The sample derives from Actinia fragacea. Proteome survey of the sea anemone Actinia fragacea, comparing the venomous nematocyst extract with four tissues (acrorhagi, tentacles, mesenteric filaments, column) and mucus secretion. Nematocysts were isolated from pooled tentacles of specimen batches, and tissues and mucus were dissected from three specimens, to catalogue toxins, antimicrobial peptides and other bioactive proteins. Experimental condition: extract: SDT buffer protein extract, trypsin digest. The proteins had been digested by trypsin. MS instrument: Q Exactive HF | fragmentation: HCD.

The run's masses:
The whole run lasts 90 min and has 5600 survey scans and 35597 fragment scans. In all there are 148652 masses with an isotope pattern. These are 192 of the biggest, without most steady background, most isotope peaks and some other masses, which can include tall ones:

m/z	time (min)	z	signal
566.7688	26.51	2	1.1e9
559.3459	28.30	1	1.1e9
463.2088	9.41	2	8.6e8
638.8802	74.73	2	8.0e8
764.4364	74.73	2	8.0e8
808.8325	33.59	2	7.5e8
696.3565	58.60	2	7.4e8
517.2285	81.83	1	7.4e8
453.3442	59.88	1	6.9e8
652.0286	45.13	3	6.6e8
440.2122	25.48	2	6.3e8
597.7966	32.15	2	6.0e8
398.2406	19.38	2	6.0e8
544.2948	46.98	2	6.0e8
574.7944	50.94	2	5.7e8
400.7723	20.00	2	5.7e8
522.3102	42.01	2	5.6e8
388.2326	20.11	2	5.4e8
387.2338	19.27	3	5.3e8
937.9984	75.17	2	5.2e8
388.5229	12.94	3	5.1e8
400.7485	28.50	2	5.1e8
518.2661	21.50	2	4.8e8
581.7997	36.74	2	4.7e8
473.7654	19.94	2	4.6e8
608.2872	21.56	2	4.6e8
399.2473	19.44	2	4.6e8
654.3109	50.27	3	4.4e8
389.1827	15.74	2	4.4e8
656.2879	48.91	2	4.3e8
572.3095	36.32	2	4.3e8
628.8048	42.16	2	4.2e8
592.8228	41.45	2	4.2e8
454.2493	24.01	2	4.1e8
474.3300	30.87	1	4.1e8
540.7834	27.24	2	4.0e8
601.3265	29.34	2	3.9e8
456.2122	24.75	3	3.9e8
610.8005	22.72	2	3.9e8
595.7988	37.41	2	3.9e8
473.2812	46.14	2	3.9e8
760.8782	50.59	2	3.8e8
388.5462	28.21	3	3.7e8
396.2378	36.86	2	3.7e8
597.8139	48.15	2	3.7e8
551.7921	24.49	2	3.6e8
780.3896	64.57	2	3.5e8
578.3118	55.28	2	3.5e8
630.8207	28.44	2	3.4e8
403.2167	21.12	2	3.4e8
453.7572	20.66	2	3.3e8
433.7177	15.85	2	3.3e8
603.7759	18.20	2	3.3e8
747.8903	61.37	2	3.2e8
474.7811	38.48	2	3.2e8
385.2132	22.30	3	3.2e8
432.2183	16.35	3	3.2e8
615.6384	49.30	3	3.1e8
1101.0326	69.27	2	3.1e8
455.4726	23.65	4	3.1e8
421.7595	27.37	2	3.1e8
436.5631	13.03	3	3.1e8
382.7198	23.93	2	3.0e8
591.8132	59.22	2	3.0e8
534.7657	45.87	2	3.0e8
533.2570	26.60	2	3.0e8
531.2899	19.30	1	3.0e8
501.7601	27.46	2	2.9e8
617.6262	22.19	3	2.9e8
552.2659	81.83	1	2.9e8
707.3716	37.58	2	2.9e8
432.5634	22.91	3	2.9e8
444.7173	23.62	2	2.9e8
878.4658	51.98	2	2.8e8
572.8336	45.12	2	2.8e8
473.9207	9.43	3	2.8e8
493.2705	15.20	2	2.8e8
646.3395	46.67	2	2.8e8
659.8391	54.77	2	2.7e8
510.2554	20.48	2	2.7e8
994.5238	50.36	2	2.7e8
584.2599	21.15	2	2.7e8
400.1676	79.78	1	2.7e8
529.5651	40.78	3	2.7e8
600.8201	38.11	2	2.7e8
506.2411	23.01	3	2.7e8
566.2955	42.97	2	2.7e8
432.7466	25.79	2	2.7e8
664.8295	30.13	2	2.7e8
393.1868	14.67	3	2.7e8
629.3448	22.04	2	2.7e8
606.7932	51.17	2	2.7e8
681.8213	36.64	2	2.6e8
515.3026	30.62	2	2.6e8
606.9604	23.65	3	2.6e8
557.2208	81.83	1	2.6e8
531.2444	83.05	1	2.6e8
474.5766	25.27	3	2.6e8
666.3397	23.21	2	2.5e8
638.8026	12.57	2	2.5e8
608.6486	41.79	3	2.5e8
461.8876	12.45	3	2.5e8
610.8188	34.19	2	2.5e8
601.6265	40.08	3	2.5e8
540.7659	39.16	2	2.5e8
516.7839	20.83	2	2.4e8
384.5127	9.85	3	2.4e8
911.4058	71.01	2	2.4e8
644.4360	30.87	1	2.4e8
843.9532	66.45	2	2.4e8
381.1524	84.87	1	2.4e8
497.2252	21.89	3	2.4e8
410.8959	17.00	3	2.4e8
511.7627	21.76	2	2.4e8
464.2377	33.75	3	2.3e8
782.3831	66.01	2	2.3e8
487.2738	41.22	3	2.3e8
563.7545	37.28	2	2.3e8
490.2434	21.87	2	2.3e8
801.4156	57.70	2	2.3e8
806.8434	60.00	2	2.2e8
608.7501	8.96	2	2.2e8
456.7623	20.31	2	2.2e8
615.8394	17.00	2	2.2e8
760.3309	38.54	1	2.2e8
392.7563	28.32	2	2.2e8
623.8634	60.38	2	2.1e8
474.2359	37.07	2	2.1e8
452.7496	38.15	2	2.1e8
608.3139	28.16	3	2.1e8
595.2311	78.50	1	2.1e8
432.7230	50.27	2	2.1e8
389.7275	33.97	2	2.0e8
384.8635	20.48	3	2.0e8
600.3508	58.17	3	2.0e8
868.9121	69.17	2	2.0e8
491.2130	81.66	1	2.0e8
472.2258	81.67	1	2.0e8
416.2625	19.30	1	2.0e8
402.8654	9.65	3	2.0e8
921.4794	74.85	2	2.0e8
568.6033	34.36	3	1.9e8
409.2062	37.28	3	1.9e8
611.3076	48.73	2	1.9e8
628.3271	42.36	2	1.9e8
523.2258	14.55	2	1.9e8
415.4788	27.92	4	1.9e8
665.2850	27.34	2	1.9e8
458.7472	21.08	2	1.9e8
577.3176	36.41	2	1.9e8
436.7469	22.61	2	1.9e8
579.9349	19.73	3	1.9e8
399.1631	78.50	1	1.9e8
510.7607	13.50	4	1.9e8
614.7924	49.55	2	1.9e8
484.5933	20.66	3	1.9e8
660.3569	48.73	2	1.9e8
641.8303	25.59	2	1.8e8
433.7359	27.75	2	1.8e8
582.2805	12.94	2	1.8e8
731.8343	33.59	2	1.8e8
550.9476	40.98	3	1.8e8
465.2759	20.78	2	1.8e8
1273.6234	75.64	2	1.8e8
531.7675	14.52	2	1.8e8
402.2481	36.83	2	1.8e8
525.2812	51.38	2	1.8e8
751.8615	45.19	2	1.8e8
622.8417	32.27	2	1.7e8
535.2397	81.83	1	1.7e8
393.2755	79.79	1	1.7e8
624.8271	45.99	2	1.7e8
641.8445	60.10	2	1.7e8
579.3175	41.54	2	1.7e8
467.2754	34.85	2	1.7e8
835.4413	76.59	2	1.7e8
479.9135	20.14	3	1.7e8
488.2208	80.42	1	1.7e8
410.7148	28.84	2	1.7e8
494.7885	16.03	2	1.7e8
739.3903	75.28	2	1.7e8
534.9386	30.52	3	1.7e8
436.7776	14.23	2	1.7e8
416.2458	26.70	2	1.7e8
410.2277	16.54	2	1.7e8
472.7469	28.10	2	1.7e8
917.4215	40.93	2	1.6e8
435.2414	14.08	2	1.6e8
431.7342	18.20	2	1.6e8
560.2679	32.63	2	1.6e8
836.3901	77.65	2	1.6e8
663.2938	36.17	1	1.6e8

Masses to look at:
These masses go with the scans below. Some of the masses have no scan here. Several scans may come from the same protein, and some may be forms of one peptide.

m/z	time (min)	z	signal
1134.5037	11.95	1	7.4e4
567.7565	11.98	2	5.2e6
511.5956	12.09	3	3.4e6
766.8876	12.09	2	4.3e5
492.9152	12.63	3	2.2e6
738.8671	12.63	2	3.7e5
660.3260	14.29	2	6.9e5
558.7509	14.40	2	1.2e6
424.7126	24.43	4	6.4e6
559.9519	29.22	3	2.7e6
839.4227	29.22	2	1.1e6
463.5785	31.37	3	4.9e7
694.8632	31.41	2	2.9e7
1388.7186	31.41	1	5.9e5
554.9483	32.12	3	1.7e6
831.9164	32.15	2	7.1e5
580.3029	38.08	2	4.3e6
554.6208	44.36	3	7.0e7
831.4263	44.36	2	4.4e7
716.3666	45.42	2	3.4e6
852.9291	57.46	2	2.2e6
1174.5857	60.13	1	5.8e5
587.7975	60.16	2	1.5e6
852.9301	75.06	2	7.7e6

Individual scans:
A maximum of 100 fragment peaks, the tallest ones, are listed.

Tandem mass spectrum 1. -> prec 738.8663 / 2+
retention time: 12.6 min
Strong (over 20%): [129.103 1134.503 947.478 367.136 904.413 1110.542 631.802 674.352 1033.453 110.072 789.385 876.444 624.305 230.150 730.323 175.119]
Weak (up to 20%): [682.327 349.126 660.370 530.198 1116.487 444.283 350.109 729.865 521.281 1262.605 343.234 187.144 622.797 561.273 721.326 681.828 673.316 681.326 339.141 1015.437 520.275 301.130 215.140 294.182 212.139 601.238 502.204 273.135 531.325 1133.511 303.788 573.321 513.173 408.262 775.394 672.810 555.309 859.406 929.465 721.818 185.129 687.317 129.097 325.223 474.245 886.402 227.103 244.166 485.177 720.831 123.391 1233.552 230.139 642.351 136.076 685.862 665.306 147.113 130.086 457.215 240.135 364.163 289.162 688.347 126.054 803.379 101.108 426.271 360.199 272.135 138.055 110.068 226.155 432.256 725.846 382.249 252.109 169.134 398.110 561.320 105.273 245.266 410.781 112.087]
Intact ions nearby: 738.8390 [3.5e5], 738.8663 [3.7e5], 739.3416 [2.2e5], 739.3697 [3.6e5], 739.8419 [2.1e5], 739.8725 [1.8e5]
Candidate sequences:
1. LTKTEN[Deamidated]DLSNANR	high
Source protein: Major antigen-like (LOC116302485, A0A6P8ILG1, Actinia tenebrosa)
Peak labels:
- 101.108: imm K
- 112.087: imm R-NH3
- 175.119: y1
- 187.144: a2
- 212.139: int TK-H2O
- 215.140: b2
- 230.150: int TK
- 272.135: y2-NH3
- 289.162: y2
- 325.223: b3-H2O
- 343.234: b3
- 360.199: y3
- 426.271: b4-H2O
- 444.283: b4
- 457.215: y4-NH3
- 474.245: y4
- 555.309: b5-H2O
- 561.273: y5
- 573.321: b5
- 622.797: y11-H2O^2+
- 631.802: y11^2+
- 673.316: y12-H2O^2+
- 674.352: y6
- 682.327: y12^2+
- 688.347: b6
- 729.865: precursor-H2O^2+
- 789.385: y7
- 803.379: b7
- 886.402: y8-H2O
- 904.413: y8
- 1015.437: y9-H2O
- 1033.453: y9
- 1116.487: y10-H2O
- 1134.503: y10
- 1262.605: y11

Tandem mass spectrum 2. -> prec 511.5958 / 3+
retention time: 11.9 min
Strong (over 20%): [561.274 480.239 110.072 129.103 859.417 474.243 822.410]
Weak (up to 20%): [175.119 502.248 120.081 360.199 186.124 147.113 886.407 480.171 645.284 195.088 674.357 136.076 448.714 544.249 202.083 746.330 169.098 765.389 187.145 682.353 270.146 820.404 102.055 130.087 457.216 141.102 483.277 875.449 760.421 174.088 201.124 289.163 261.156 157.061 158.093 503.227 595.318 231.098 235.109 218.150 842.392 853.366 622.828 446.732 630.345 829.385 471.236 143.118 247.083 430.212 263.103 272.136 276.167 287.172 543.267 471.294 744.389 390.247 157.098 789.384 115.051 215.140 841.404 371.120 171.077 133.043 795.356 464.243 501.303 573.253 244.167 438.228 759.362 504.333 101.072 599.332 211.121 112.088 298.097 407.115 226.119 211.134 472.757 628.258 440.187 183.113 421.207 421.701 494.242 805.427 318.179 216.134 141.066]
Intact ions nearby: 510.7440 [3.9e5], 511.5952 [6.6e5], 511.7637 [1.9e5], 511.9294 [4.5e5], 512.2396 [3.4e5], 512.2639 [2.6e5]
Compared with scan 1, the neutral mass is about 56.05 Da heavier. Shared peaks include that scan's b2, y1, y2, y3, y4, y5, y6 and y7. Shifted by that mass: that scan's b6 to 744.389, b7 to 859.417.
Candidate sequences:
1. LTK[Carbamidomethyl]TENDLSNANR	medium
Source protein: Major antigen-like (LOC116302485, A0A6P8ILG1, Actinia tenebrosa), if the peptide is right
Peak labels:
- 102.055: imm E
- 112.088: imm R-NH3
- 158.093: y1-NH3
- 175.119: y1
- 187.145: a2
- 215.140: b2
- 272.136: y2-NH3
- 289.163: y2
- 360.199: y3
- 421.207: b7-H2O^2+
- 421.701: b7-NH3^2+
- 430.212: b7^2+
- 457.216: y4-NH3
- 474.243: y4
- 501.303: b4
- 543.267: y5-H2O
- 544.249: y5-NH3
- 561.274: y5
- 630.345: b5
- 674.357: y6
- 744.389: b6
- 789.384: y7
- 841.404: b7-H2O
- 842.392: b7-NH3
- 859.417: b7
- 886.407: y8-NH3

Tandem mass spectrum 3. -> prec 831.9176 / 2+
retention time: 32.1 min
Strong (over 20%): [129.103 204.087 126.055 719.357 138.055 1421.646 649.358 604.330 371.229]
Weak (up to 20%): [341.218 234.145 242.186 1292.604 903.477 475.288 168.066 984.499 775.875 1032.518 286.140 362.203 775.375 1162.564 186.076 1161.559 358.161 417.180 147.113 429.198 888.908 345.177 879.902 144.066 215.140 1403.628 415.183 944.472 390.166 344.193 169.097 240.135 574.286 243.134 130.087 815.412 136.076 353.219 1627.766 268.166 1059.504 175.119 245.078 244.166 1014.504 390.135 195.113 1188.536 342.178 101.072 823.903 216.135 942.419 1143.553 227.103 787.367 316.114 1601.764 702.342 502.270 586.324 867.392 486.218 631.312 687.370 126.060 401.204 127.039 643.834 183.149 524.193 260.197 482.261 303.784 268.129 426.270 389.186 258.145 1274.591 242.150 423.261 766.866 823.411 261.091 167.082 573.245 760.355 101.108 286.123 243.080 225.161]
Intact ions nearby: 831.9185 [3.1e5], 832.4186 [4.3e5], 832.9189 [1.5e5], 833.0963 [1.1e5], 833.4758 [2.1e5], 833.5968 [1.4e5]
Candidate sequences:
1. IKEMEEALN[Deamidated]ELQSK	high
Source protein: Major antigen-like (LOC116302485, A0A6P8ILG1, Actinia tenebrosa)
Peak labels:
- 101.072: imm Q
- 101.108: imm K
- 129.103: y1-H2O
- 130.087: y1-NH3
- 147.113: y1
- 216.135: y2-H2O
- 225.161: b2-NH3
- 234.145: y2
- 242.186: b2
- 344.193: y3-H2O
- 345.177: y3-NH3
- 353.219: b3-H2O
- 358.161: int LN[Deamidated]E
- 362.203: y3
- 371.229: b3
- 389.186: int KEM
- 390.135: int EME
- 429.198: int EALN[Deamidated]
- 475.288: y4
- 486.218: int N[Deamidated]ELQ
- 502.270: b4
- 586.324: y5-H2O
- 604.330: y5
- 631.312: b5
- 719.357: y6
- 760.355: b6
- 766.866: y13-NH3^2+
- 775.375: y13^2+
- 775.875: y13^2+ M+1
- 815.412: y7-NH3
- 823.411: precursor-NH3^2+
- 903.477: y8
- 944.472: b8
- 1014.504: y9-H2O
- 1032.518: y9
- 1059.504: b9
- 1143.553: y10-H2O
- 1161.559: y10
- 1162.564: y10 M+1
- 1188.536: b10
- 1274.591: y11-H2O
- 1292.604: y11
- 1403.628: y12-H2O
- 1421.646: y12

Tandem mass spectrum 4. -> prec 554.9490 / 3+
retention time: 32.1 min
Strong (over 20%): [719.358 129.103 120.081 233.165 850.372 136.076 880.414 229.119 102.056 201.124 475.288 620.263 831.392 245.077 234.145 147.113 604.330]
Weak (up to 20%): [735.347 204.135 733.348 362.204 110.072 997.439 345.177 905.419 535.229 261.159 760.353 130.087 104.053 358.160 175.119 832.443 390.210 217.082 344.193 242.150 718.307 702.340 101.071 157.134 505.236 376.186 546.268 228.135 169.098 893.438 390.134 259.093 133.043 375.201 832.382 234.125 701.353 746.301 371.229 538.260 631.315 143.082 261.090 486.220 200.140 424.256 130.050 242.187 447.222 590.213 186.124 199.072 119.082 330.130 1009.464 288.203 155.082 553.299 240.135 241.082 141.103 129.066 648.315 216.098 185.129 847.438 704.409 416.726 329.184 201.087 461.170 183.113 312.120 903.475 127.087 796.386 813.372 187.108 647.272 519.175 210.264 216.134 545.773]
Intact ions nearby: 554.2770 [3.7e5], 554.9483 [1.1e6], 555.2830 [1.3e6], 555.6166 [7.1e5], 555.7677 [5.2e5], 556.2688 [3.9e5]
The same neutral mass as scan 3, at another charge and at about the same time. Recurring here: scan 3's b6, y1, y2, y3, y4, y5, y6 and y8.
Candidate sequences:
1. IKEMEEALN[Deamidated]ELQSK	high
Source protein: Major antigen-like (LOC116302485, A0A6P8ILG1, Actinia tenebrosa)
Peak labels:
- 101.071: imm Q
- 102.056: imm E
- 104.053: imm M
- 129.103: y1-H2O
- 130.087: y1-NH3
- 147.113: y1
- 216.134: y2-H2O
- 234.145: y2
- 242.187: b2
- 312.120: int EEA-H2O
- 329.184: int LQS
- 330.130: int EEA
- 344.193: y3-H2O
- 345.177: y3-NH3
- 358.160: int LN[Deamidated]E
- 362.204: y3
- 371.229: b3
- 390.134: int EME
- 416.726: y7^2+
- 461.170: int MEEA
- 475.288: y4
- 486.220: int N[Deamidated]ELQ
- 519.175: int EMEE
- 604.330: y5
- 631.315: b5
- 701.353: y6-H2O
- 719.358: y6
- 760.353: b6
- 831.392: b7
- 832.443: y7
- 903.475: y8

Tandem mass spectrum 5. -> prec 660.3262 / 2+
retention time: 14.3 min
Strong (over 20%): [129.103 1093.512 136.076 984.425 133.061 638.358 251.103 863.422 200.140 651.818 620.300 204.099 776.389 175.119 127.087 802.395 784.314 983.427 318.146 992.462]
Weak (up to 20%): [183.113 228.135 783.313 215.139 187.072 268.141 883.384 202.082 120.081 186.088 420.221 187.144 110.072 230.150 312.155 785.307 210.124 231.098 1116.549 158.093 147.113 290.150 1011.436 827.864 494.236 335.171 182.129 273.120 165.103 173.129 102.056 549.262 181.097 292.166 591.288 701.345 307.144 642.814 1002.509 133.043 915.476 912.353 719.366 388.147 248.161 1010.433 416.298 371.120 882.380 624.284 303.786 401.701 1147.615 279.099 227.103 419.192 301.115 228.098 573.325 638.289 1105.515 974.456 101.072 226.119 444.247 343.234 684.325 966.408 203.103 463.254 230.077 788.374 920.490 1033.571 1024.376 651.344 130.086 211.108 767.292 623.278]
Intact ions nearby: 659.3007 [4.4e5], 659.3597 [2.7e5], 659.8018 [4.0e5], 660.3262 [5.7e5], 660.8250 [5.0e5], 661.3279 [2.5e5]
Against scan 1, the neutral mass is about 157.08 Da lighter. Shared peaks include scan 1's b2, b3 and b5. Moved by the same mass: scan 1's y11 to 1105.515 (y10 here).
Candidate sequences:
1. LTKTENDLSNAN	high
Source protein: Major antigen-like (LOC116302485, A0A6P8ILG1, Actinia tenebrosa)
Peak labels:
- 102.056: imm E
- 133.061: y1
- 186.088: y2-H2O
- 187.072: y2-NH3
- 187.144: a2
- 204.099: y2
- 215.139: b2
- 301.115: y3-NH3
- 343.234: b3
- 388.147: y4-NH3
- 401.701: b7^2+
- 573.325: b5
- 651.818: precursor-NH3^2+
- 802.395: b7
- 915.476: b8
- 1002.509: b9
- 1105.515: y10
- 1116.549: b10

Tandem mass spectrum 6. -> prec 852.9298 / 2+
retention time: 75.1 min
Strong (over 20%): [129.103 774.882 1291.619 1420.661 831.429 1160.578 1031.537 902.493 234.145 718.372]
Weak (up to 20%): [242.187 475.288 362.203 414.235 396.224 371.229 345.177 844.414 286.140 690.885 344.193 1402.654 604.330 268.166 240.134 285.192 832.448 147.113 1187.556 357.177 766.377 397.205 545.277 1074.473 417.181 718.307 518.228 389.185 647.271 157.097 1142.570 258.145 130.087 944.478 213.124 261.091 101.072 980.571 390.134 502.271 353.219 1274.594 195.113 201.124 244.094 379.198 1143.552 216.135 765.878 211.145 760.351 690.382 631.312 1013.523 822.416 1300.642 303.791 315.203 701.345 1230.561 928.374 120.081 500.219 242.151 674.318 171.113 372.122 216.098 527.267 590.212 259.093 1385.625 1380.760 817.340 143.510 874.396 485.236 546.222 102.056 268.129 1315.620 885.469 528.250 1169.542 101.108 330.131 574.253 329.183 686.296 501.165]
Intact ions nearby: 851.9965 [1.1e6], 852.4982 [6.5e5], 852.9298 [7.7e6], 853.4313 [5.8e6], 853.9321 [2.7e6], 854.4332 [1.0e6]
Against scan 4, this peptide measures about 42.02 Da heavier. Recurring here: that scan's y1, y2, y3, y4 and y5.
Candidate sequences:
1. [Carbamyl]-IKEMEEALNELQSK	fairly high
Source protein: Major antigen-like (LOC116302485, A0A6P8ILG1, Actinia tenebrosa)
Peak labels:
- 101.072: imm Q
- 101.108: imm K
- 102.056: imm E
- 129.103: a1
- 130.087: y1-NH3
- 147.113: y1
- 157.097: b1
- 216.098: int QS
- 216.135: y2-H2O
- 234.145: y2
- 240.134: int KE-H2O
- 242.151: int LQ
- 244.094: int NE
- 258.145: int KE
- 259.093: int EE
- 261.091: int EM
- 268.166: b2-NH3
- 285.192: b2
- 329.183: int LQS
- 330.131: int EEA
- 344.193: y3-H2O
- 345.177: y3-NH3
- 357.177: int LNE
- 362.203: y3
- 372.122: int EME-H2O
- 389.185: int KEM
- 390.134: int EME
- 396.224: b3-H2O
- 397.205: b3-NH3
- 414.235: b3
- 475.288: y4
- 485.236: b8-H2O^2+
- 518.228: int KEME
- 527.267: b4-H2O
- 528.250: b4-NH3
- 545.277: b4
- 604.330: y5
- 674.318: b5
- 701.345: y6-NH3
- 718.372: y6
- 765.878: y13-H2O^2+
- 766.377: y13-H2O^2+ M+1
- 774.882: y13^2+
- 844.414: precursor-NH3^2+
- 874.396: b7
- 885.469: y8-NH3
- 902.493: y8
- 1013.523: y9-H2O
- 1031.537: y9
- 1142.570: y10-H2O
- 1143.552: y10-NH3
- 1160.578: y10
- 1230.561: b10
- 1274.594: y11-NH3
- 1291.619: y11
- 1402.654: y12-H2O
- 1420.661: y12

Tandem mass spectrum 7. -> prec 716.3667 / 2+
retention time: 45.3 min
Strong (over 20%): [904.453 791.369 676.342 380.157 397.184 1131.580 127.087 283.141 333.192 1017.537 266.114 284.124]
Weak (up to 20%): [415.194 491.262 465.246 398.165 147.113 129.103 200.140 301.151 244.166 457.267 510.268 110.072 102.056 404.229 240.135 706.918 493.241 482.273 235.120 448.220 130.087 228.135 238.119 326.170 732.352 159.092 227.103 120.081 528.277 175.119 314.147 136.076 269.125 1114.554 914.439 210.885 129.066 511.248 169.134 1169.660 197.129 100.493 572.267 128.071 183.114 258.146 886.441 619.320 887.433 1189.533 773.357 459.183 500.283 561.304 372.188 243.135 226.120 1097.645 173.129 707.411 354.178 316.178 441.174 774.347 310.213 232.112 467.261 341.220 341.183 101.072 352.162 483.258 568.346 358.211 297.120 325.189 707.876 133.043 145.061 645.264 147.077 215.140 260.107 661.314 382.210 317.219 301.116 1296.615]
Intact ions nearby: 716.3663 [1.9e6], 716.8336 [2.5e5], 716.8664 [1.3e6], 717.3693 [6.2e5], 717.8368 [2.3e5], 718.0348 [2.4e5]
Candidate sequences:
1. [Carbamyl]-EKNILDGQSAWK	low
2. EK[Carbamyl]NILDGQSAWK	low
Localization is not certain.
Source protein: Major antigen-like (LOC116302485, A0A6P8ILG1, Actinia tenebrosa)
Peak labels (first sequence):
- 101.072: imm Q
- 102.056: imm E
- 129.103: y1-H2O
- 130.087: y1-NH3
- 145.061: a1
- 147.113: y1
- 159.092: imm W
- 200.140: int NI-CO
- 228.135: int NI
- 283.141: b2-H2O
- 284.124: b2-NH3
- 301.116: int DGQ
- 301.151: b2
- 333.192: y2
- 341.220: int NIL
- 397.184: b3-H2O
- 398.165: b3-NH3
- 404.229: y3
- 415.194: b3
- 491.262: y4
- 500.283: a4
- 510.268: b4-H2O
- 511.248: b4-NH3
- 528.277: b4
- 619.320: y5
- 676.342: y6
- 773.357: y7-H2O
- 774.347: y7-NH3
- 791.369: y7
- 886.441: y8-H2O
- 887.433: y8-NH3
- 904.453: y8
- 1017.537: y9
- 1114.554: y10-NH3
- 1131.580: y10

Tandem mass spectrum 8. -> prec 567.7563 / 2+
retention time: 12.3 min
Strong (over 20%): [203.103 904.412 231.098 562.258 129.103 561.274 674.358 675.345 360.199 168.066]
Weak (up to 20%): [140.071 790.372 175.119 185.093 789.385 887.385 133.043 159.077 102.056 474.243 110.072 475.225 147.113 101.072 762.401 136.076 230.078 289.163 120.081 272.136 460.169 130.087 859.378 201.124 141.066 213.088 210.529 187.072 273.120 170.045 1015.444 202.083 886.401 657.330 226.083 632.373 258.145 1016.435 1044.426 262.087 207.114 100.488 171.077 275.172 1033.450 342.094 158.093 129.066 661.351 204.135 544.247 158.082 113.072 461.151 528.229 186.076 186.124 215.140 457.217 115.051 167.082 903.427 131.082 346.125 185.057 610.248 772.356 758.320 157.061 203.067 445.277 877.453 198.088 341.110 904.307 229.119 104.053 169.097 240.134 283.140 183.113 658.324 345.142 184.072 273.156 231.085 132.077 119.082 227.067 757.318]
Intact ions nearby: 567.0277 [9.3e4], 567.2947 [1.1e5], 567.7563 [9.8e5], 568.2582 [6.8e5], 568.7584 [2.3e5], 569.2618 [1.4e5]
Compared with scan 1, the neutral mass is about 342.22 Da lighter. The peaks in common include scan 1's y1, y2, y3, y8 and y9. Moved by the same mass: scan 1's b5 to 231.098 (b2 here).
Candidate sequences:
1. TENDLSN[Deamidated]ANR	medium
2. TEN[Deamidated]DLSNANR	very low
Localization is not certain.
Source protein: Major antigen-like (LOC116302485, A0A6P8ILG1, Actinia tenebrosa)
Peak labels (first sequence):
- 102.056: imm E
- 158.093: y1-NH3
- 159.077: int N[Deamidated]A-CO
- 175.119: y1
- 183.113: int LS-H2O
- 185.057: int SN[Deamidated]-H2O
- 187.072: int N[Deamidated]A
- 201.124: int LS
- 202.083: int ND-CO
- 203.067: int SN[Deamidated]
- 203.103: a2
- 213.088: b2-H2O
- 229.119: int DL
- 230.078: int ND
- 231.098: b2
- 272.136: y2-NH3
- 273.120: y5-NH3^2+
- 289.163: y2
- 345.142: b3
- 360.199: y3
- 457.217: y4-H2O
- 460.169: b4
- 475.225: y4
- 544.247: y5-H2O
- 562.258: y5
- 657.330: y6-H2O
- 675.345: y6
- 772.356: y7-H2O
- 790.372: y7
- 886.401: y8-H2O
- 887.385: y8-NH3
- 904.412: y8
- 1015.444: y9-H2O
- 1016.435: y9-NH3
- 1033.450: y9

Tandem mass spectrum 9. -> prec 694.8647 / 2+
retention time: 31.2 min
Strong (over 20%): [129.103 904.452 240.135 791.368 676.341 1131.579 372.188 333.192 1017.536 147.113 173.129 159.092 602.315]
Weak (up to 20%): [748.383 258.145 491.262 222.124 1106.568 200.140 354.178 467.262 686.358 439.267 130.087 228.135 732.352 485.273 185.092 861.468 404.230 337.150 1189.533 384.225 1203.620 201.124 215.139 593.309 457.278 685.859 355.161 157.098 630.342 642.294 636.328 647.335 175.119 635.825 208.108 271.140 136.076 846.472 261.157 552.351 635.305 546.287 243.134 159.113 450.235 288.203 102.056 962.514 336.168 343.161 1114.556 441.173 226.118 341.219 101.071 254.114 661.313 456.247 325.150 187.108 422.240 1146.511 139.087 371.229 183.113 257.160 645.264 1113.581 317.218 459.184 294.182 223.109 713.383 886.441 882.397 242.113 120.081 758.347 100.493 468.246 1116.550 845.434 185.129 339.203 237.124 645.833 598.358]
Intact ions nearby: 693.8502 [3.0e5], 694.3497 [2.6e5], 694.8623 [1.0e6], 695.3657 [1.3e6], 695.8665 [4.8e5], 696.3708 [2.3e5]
Candidate sequences:
1. EKNILDGQSAWK	high
Source protein: Major antigen-like (LOC116302485, A0A6P8ILG1, Actinia tenebrosa)
Peak labels:
- 101.071: imm Q
- 102.056: a1
- 129.103: y1-H2O
- 130.087: y1-NH3
- 147.113: y1
- 159.092: imm W
- 200.140: int NI-CO
- 228.135: int NI
- 240.135: b2-H2O
- 258.145: b2
- 333.192: y2
- 341.219: int NIL
- 354.178: b3-H2O
- 355.161: b3-NH3
- 372.188: b3
- 404.230: y3
- 456.247: int NILD
- 457.278: a4
- 467.262: b4-H2O
- 468.246: b4-NH3
- 485.273: b4
- 491.262: y4
- 598.358: b5
- 630.342: y11^2+
- 676.341: y6
- 685.859: precursor-H2O^2+
- 713.383: b6
- 791.368: y7
- 886.441: y8-H2O
- 904.452: y8
- 1017.536: y9
- 1114.556: y10-NH3
- 1131.579: y10

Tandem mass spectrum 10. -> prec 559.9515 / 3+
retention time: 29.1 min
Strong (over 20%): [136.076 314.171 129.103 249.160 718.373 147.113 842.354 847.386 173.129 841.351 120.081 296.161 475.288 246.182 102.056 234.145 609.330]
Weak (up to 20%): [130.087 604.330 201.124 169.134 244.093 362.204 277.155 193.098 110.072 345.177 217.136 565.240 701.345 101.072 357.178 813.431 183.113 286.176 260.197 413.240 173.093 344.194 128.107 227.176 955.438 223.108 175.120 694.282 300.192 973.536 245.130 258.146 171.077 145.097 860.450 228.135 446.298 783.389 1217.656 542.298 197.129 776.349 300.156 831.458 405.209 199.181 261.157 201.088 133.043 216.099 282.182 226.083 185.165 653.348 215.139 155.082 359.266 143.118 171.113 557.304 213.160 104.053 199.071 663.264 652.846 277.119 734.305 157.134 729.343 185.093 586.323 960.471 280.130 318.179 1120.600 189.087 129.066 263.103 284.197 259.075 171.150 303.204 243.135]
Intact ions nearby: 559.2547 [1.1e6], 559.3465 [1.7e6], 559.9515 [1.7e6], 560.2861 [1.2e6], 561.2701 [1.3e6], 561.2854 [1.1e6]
Compared with scan 4, the neutral mass is about 15.01 Da heavier. The peaks in common include that scan's y1, y2, y3, y4 and y5.
Candidate sequences:
1. IKEM[Oxidation]EEALNELQSK	high
Source protein: Major antigen-like (LOC116302485, A0A6P8ILG1, Actinia tenebrosa)
Peak labels:
- 101.072: imm Q
- 102.056: imm E
- 104.053: imm M
- 129.103: y1-H2O
- 130.087: y1-NH3
- 147.113: y1
- 173.093: y3-NH3^2+
- 234.145: y2
- 296.161: int EAL-H2O
- 314.171: int EAL
- 344.194: y3-H2O
- 345.177: y3-NH3
- 357.178: int LNE
- 362.204: y3
- 475.288: y4
- 586.323: y5-H2O
- 604.330: y5
- 701.345: y6-NH3
- 718.373: y6
- 776.349: b6
- 783.389: b7-CH4SO
- 831.458: y7
- 847.386: b7
- 960.471: b8

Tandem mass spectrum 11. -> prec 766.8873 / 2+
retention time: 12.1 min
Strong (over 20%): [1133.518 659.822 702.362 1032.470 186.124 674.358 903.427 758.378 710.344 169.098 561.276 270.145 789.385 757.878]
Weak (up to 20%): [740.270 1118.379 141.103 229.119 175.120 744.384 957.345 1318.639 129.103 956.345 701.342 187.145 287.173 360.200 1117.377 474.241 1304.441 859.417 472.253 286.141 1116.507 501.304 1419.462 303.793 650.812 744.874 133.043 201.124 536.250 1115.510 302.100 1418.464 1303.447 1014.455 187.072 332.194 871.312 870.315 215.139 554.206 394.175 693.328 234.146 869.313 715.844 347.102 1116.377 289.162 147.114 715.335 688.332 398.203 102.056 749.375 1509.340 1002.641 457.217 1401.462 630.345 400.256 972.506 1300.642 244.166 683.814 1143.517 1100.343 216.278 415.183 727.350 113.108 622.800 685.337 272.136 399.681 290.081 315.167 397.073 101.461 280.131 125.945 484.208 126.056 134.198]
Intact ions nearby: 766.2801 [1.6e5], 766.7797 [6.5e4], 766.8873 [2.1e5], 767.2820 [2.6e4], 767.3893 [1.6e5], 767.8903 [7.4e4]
Against scan 1, the neutral mass is about 56.04 Da heavier. Recurring here: scan 1's b2, y1, y2, y3, y4, y5, y6 and y7. Shifted by that mass, divided by the ion's charge: that scan's b6 to 744.384, b7 to 859.417, y11 to 1318.639, y11^2+ to 659.822, y12^2+ to 710.344.
Candidate sequences:
1. LTK[Carbamidomethyl]TENDLSNANR	fairly high
Source protein: Major antigen-like (LOC116302485, A0A6P8ILG1, Actinia tenebrosa)
Peak labels:
- 102.056: imm E
- 175.120: y1
- 187.145: a2
- 201.124: int LS
- 215.139: b2
- 229.119: int DL
- 272.136: y2-NH3
- 287.173: int TK[Carbamidomethyl]
- 289.162: y2
- 315.167: int LSN
- 360.200: y3
- 400.256: b3
- 457.217: y4-NH3
- 474.241: y4
- 501.304: b4
- 561.276: y5
- 630.345: b5
- 650.812: y11-H2O^2+
- 659.822: y11^2+
- 674.358: y6
- 701.342: y12-H2O^2+
- 710.344: y12^2+
- 744.384: b6
- 757.878: precursor-H2O^2+
- 758.378: precursor-NH3^2+
- 789.385: y7
- 859.417: b7
- 903.427: y8
- 972.506: b8
- 1014.455: y9-H2O
- 1032.470: y9
- 1115.510: y10-H2O
- 1116.507: y10-H2O M+1
- 1133.518: y10
- 1318.639: y11

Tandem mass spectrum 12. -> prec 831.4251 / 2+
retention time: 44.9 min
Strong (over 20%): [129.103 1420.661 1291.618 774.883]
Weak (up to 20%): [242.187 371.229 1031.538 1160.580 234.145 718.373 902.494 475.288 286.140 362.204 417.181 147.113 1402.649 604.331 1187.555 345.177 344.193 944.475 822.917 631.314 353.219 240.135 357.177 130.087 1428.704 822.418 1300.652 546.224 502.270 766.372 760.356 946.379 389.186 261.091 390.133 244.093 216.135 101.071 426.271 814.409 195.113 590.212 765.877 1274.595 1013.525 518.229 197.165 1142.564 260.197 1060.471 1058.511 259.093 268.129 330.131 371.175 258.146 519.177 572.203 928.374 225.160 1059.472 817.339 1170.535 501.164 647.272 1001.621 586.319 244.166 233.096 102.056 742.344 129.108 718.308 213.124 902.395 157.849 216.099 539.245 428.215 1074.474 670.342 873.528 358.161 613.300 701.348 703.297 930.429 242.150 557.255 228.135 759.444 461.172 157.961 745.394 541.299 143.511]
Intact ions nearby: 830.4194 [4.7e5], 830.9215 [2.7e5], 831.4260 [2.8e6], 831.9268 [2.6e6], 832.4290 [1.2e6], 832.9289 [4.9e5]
Against scan 3, the neutral mass is about 0.98 Da lighter. The peaks in common include scan 3's b5, b6, b8, y1, y2, y3, y4 and y5. Shifted by that mass: scan 3's b9 to 1058.511, b10 to 1187.555, y6 to 718.373, y8 to 902.494, y9 to 1031.538.
Candidate sequences:
1. IKEMEEALNELQSK	high
Source protein: Major antigen-like (LOC116302485, A0A6P8ILG1, Actinia tenebrosa)
Peak labels:
- 101.071: imm Q
- 102.056: imm E
- 129.103: y1-H2O
- 130.087: y1-NH3
- 147.113: y1
- 216.099: int QS
- 216.135: y2-H2O
- 225.160: b2-NH3
- 228.135: int LN
- 233.096: int EM-CO
- 234.145: y2
- 240.135: int KE-H2O
- 242.150: int LQ
- 242.187: b2
- 244.093: int NE
- 258.146: int KE
- 259.093: int EE
- 261.091: int EM
- 330.131: int EEA
- 344.193: y3-H2O
- 345.177: y3-NH3
- 353.219: b3-H2O
- 357.177: int LNE
- 362.204: y3
- 371.175: int KEM-H2O
- 371.229: b3
- 389.186: int KEM
- 390.133: int EME
- 428.215: int EALN
- 461.172: int MEEA
- 475.288: y4
- 502.270: b4
- 518.229: int KEME
- 519.177: int EMEE
- 586.319: y5-H2O
- 604.331: y5
- 613.300: b5-H2O
- 631.314: b5
- 701.348: y6-NH3
- 718.373: y6
- 742.344: b6-H2O
- 760.356: b6
- 765.877: y13-H2O^2+
- 766.372: y13-NH3^2+
- 774.883: y13^2+
- 822.418: precursor-H2O^2+
- 822.917: precursor-NH3^2+
- 902.494: y8
- 944.475: b8
- 1013.525: y9-H2O
- 1031.538: y9
- 1058.511: b9
- 1142.564: y10-H2O
- 1160.580: y10
- 1170.535: b10-NH3
- 1187.555: b10
- 1274.595: y11-NH3
- 1291.618: y11
- 1300.652: b11
- 1402.649: y12-H2O
- 1420.661: y12
- 1428.704: b12

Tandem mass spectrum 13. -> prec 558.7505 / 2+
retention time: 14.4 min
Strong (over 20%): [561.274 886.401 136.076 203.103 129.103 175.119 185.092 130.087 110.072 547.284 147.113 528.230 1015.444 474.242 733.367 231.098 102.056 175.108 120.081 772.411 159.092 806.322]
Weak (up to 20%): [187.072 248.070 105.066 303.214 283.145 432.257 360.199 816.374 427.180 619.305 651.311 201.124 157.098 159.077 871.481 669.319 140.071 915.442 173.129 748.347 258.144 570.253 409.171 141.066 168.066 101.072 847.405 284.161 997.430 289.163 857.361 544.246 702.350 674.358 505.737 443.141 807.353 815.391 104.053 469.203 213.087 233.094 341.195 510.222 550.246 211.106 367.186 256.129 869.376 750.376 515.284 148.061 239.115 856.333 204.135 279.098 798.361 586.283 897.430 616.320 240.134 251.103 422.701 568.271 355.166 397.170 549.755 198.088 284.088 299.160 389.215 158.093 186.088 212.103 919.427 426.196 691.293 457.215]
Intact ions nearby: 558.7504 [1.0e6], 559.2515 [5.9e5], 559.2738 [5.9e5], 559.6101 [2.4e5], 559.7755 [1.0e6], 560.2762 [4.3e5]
Compared with scan 11, this peptide measures about 416.27 Da lighter. Shared peaks include scan 11's y1, y2, y3, y4, y5 and y6. Shifted by that mass: that scan's b7 to 443.141 (b4 here).
Candidate sequences:
1. TEN[Ammonia-loss]DLSNANR	medium
Source protein: Major antigen-like (LOC116302485, A0A6P8ILG1, Actinia tenebrosa), if the peptide is right
Peak labels:
- 102.056: imm E
- 158.093: y1-NH3
- 175.119: y1
- 203.103: a2
- 213.087: b2-H2O
- 231.098: b2
- 289.163: y2
- 360.199: y3
- 443.141: b4
- 457.215: y4-NH3
- 474.242: y4
- 544.246: y5-NH3
- 561.274: y5
- 674.358: y6
- 869.376: y8-NH3
- 886.401: y8
- 997.430: y9-H2O
- 1015.444: y9

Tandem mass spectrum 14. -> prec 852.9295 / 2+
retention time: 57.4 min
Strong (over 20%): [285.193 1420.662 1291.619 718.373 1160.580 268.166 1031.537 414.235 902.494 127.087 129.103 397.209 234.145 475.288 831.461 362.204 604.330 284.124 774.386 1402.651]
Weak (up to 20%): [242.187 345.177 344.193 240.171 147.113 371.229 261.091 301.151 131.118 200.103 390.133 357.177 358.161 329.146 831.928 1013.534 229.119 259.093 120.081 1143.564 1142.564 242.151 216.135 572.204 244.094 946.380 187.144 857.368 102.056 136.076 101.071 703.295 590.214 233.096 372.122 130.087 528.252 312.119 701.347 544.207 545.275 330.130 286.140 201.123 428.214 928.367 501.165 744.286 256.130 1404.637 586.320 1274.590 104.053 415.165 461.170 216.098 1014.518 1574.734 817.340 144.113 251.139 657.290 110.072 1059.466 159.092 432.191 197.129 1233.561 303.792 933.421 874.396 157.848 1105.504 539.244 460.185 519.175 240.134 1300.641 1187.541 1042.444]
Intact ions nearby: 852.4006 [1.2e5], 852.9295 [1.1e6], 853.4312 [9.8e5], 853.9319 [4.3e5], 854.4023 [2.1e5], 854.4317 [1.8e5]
The same precursor as scan 6, but 18 min earlier. Recurring here: that scan's y4, y5, y6, y8, y9, y10, y11 and y12.
Candidate sequences:
1. [Carbamyl]-IKEMEEALNELQSK	medium
2. IK[Carbamyl]EMEEALNELQSK	very low
Localization is not certain.
Source protein: Major antigen-like (LOC116302485, A0A6P8ILG1, Actinia tenebrosa)
Peak labels (first sequence):
- 101.071: imm Q
- 102.056: imm E
- 104.053: imm M
- 129.103: a1
- 130.087: y1-NH3
- 147.113: y1
- 216.098: int QS
- 216.135: y2-H2O
- 233.096: int EM-CO
- 234.145: y2
- 242.151: int LQ
- 244.094: int NE
- 259.093: int EE
- 261.091: int EM
- 268.166: b2-NH3
- 285.193: b2
- 312.119: int EEA-H2O
- 330.130: int EEA
- 344.193: y3-H2O
- 345.177: y3-NH3
- 357.177: int LNE
- 362.204: y3
- 372.122: int EME-H2O
- 390.133: int EME
- 397.209: b3-NH3
- 414.235: b3
- 428.214: int EALN
- 461.170: int MEEA
- 475.288: y4
- 519.175: int EMEE
- 528.252: b4-NH3
- 545.275: b4
- 586.320: y5-H2O
- 604.330: y5
- 657.290: b5-NH3
- 701.347: y6-NH3
- 718.373: y6
- 831.461: y7
- 857.368: b7-NH3
- 874.396: b7
- 902.494: y8
- 1013.534: y9-H2O
- 1014.518: y9-NH3
- 1031.537: y9
- 1142.564: y10-H2O
- 1143.564: y10-H2O M+1
- 1160.580: y10
- 1274.590: y11-NH3
- 1291.619: y11
- 1402.651: y12-H2O
- 1420.662: y12

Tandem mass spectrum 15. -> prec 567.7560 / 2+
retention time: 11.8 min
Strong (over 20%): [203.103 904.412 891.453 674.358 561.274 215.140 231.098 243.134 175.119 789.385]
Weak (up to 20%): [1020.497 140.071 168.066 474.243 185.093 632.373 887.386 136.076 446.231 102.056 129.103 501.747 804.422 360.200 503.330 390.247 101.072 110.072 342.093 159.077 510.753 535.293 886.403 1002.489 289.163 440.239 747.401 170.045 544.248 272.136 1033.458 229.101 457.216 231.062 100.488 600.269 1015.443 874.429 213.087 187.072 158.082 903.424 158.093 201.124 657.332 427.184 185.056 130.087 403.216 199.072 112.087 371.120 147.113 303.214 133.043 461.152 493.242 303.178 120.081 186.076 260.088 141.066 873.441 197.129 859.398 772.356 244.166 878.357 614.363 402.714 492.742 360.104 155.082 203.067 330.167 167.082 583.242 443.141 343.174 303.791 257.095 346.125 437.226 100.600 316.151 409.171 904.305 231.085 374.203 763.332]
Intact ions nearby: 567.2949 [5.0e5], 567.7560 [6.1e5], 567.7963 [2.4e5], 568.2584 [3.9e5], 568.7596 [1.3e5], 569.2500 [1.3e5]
Relative to scan 1, this peptide measures about 342.22 Da lighter. Recurring here: scan 1's y2, y3, y4, y5, y6, y7, y8 and y9. Shifted by that mass: that scan's b5 to 231.098 (b2 here), b6 to 346.125 (b3 here), b7 to 461.152 (b4 here).
Candidate sequences:
1. TEN[Deamidated]DLSNANR	high
Source protein: Major antigen-like (LOC116302485, A0A6P8ILG1, Actinia tenebrosa)
Peak labels:
- 102.056: imm E
- 112.087: imm R-NH3
- 158.093: y1-NH3
- 175.119: y1
- 201.124: int LS
- 203.067: int N[Deamidated]D-CO
- 203.103: a2
- 213.087: b2-H2O
- 231.062: int N[Deamidated]D
- 231.098: b2
- 272.136: y2-NH3
- 289.163: y2
- 316.151: int DLS
- 342.093: int EN[Deamidated]D-H2O
- 343.174: y3-NH3
- 346.125: b3
- 360.104: int EN[Deamidated]D
- 360.200: y3
- 443.141: b4-H2O
- 457.216: y4-NH3
- 461.152: b4
- 474.243: y4
- 544.248: y5-NH3
- 561.274: y5
- 657.332: y6-NH3
- 674.358: y6
- 772.356: y7-NH3
- 789.385: y7
- 886.403: y8-H2O
- 887.386: y8-NH3
- 904.412: y8
- 1015.443: y9-H2O
- 1033.458: y9

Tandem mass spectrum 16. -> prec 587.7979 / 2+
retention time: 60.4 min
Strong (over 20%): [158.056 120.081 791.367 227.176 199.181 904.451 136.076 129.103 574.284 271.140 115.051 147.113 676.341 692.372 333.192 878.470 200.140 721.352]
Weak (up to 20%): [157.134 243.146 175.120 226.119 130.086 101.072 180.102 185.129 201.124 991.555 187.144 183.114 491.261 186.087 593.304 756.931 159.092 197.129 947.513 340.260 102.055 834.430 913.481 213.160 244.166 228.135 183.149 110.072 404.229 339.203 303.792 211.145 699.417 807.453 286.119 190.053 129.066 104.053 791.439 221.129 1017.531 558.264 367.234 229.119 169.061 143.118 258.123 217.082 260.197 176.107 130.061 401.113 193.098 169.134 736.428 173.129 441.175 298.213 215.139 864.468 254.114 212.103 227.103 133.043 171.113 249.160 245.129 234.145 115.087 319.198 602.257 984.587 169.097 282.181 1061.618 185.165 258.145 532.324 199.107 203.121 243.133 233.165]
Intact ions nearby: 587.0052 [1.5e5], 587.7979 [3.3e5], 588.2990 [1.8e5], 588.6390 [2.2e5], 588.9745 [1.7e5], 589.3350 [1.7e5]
Compared with scan 9, this peptide measures about 214.13 Da lighter. Shared peaks include that scan's y1, y2, y3, y4, y6, y7, y8 and y9. Shifted by that mass: that scan's b3 to 158.056 (b1 here), b4 to 271.140 (b2 here).
Candidate sequences:
1. [Carbamyl]-NILDGQSAWK	fairly high
Source protein: Major antigen-like (LOC116302485, A0A6P8ILG1, Actinia tenebrosa)
Peak labels:
- 101.072: imm Q
- 129.103: y1-H2O
- 130.061: a1
- 130.086: y1-NH3
- 147.113: y1
- 158.056: b1
- 159.092: imm W
- 243.146: a2
- 254.114: b2-NH3
- 271.140: b2
- 333.192: y2
- 404.229: y3
- 491.261: y4
- 676.341: y6
- 791.367: y7
- 904.451: y8
- 1017.531: y9

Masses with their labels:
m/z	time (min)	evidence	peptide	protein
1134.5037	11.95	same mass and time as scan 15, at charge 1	TEN[Deamidated]DLSNANR	Major antigen-like (A0A6P8ILG1)
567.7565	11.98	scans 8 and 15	TEN[Deamidated]DLSNANR	Major antigen-like (A0A6P8ILG1)
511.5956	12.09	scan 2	LTK[Carbamidomethyl]TENDLSNANR (uncertain)	Major antigen-like (A0A6P8ILG1), if the peptide is right
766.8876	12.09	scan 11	LTK[Carbamidomethyl]TENDLSNANR	Major antigen-like (A0A6P8ILG1)
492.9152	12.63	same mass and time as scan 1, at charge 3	LTKTEN[Deamidated]DLSNANR	Major antigen-like (A0A6P8ILG1)
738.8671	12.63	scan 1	LTKTEN[Deamidated]DLSNANR	Major antigen-like (A0A6P8ILG1)
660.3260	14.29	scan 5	LTKTENDLSNAN	Major antigen-like (A0A6P8ILG1)
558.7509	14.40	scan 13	TEN[Ammonia-loss]DLSNANR (uncertain)	Major antigen-like (A0A6P8ILG1), if the peptide is right
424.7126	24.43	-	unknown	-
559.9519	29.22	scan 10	IKEM[Oxidation]EEALNELQSK	Major antigen-like (A0A6P8ILG1)
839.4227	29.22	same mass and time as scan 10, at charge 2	IKEM[Oxidation]EEALNELQSK	Major antigen-like (A0A6P8ILG1)
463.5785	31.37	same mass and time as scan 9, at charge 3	EKNILDGQSAWK	Major antigen-like (A0A6P8ILG1)
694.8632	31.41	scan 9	EKNILDGQSAWK	Major antigen-like (A0A6P8ILG1)
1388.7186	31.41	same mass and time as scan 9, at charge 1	EKNILDGQSAWK	Major antigen-like (A0A6P8ILG1)
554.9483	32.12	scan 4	IKEMEEALN[Deamidated]ELQSK	Major antigen-like (A0A6P8ILG1)
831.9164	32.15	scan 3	IKEMEEALN[Deamidated]ELQSK	Major antigen-like (A0A6P8ILG1)
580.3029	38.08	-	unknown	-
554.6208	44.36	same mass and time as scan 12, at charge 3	IKEMEEALNELQSK	Major antigen-like (A0A6P8ILG1)
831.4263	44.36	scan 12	IKEMEEALNELQSK	Major antigen-like (A0A6P8ILG1)
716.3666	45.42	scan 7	[Carbamyl]-EKNILDGQSAWK (site uncertain)	Major antigen-like (A0A6P8ILG1)
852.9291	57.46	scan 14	[Carbamyl]-IKEMEEALNELQSK (site uncertain)	Major antigen-like (A0A6P8ILG1)
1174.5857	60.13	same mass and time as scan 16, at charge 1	[Carbamyl]-NILDGQSAWK	Major antigen-like (A0A6P8ILG1)
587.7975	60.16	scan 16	[Carbamyl]-NILDGQSAWK	Major antigen-like (A0A6P8ILG1)
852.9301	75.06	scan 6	[Carbamyl]-IKEMEEALNELQSK	Major antigen-like (A0A6P8ILG1)

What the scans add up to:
- Scans 1, 3, 4, 5, 6, 7, 8, 9, 10, 11, 12, 14, 15 and 16: 6 peptides of Major antigen-like (LOC116302485, A0A6P8ILG1, Actinia tenebrosa). These scans cover residues 2080-2104 and 2108-2121 of its 2835 residues. Scans 2 and 13 may belong here too.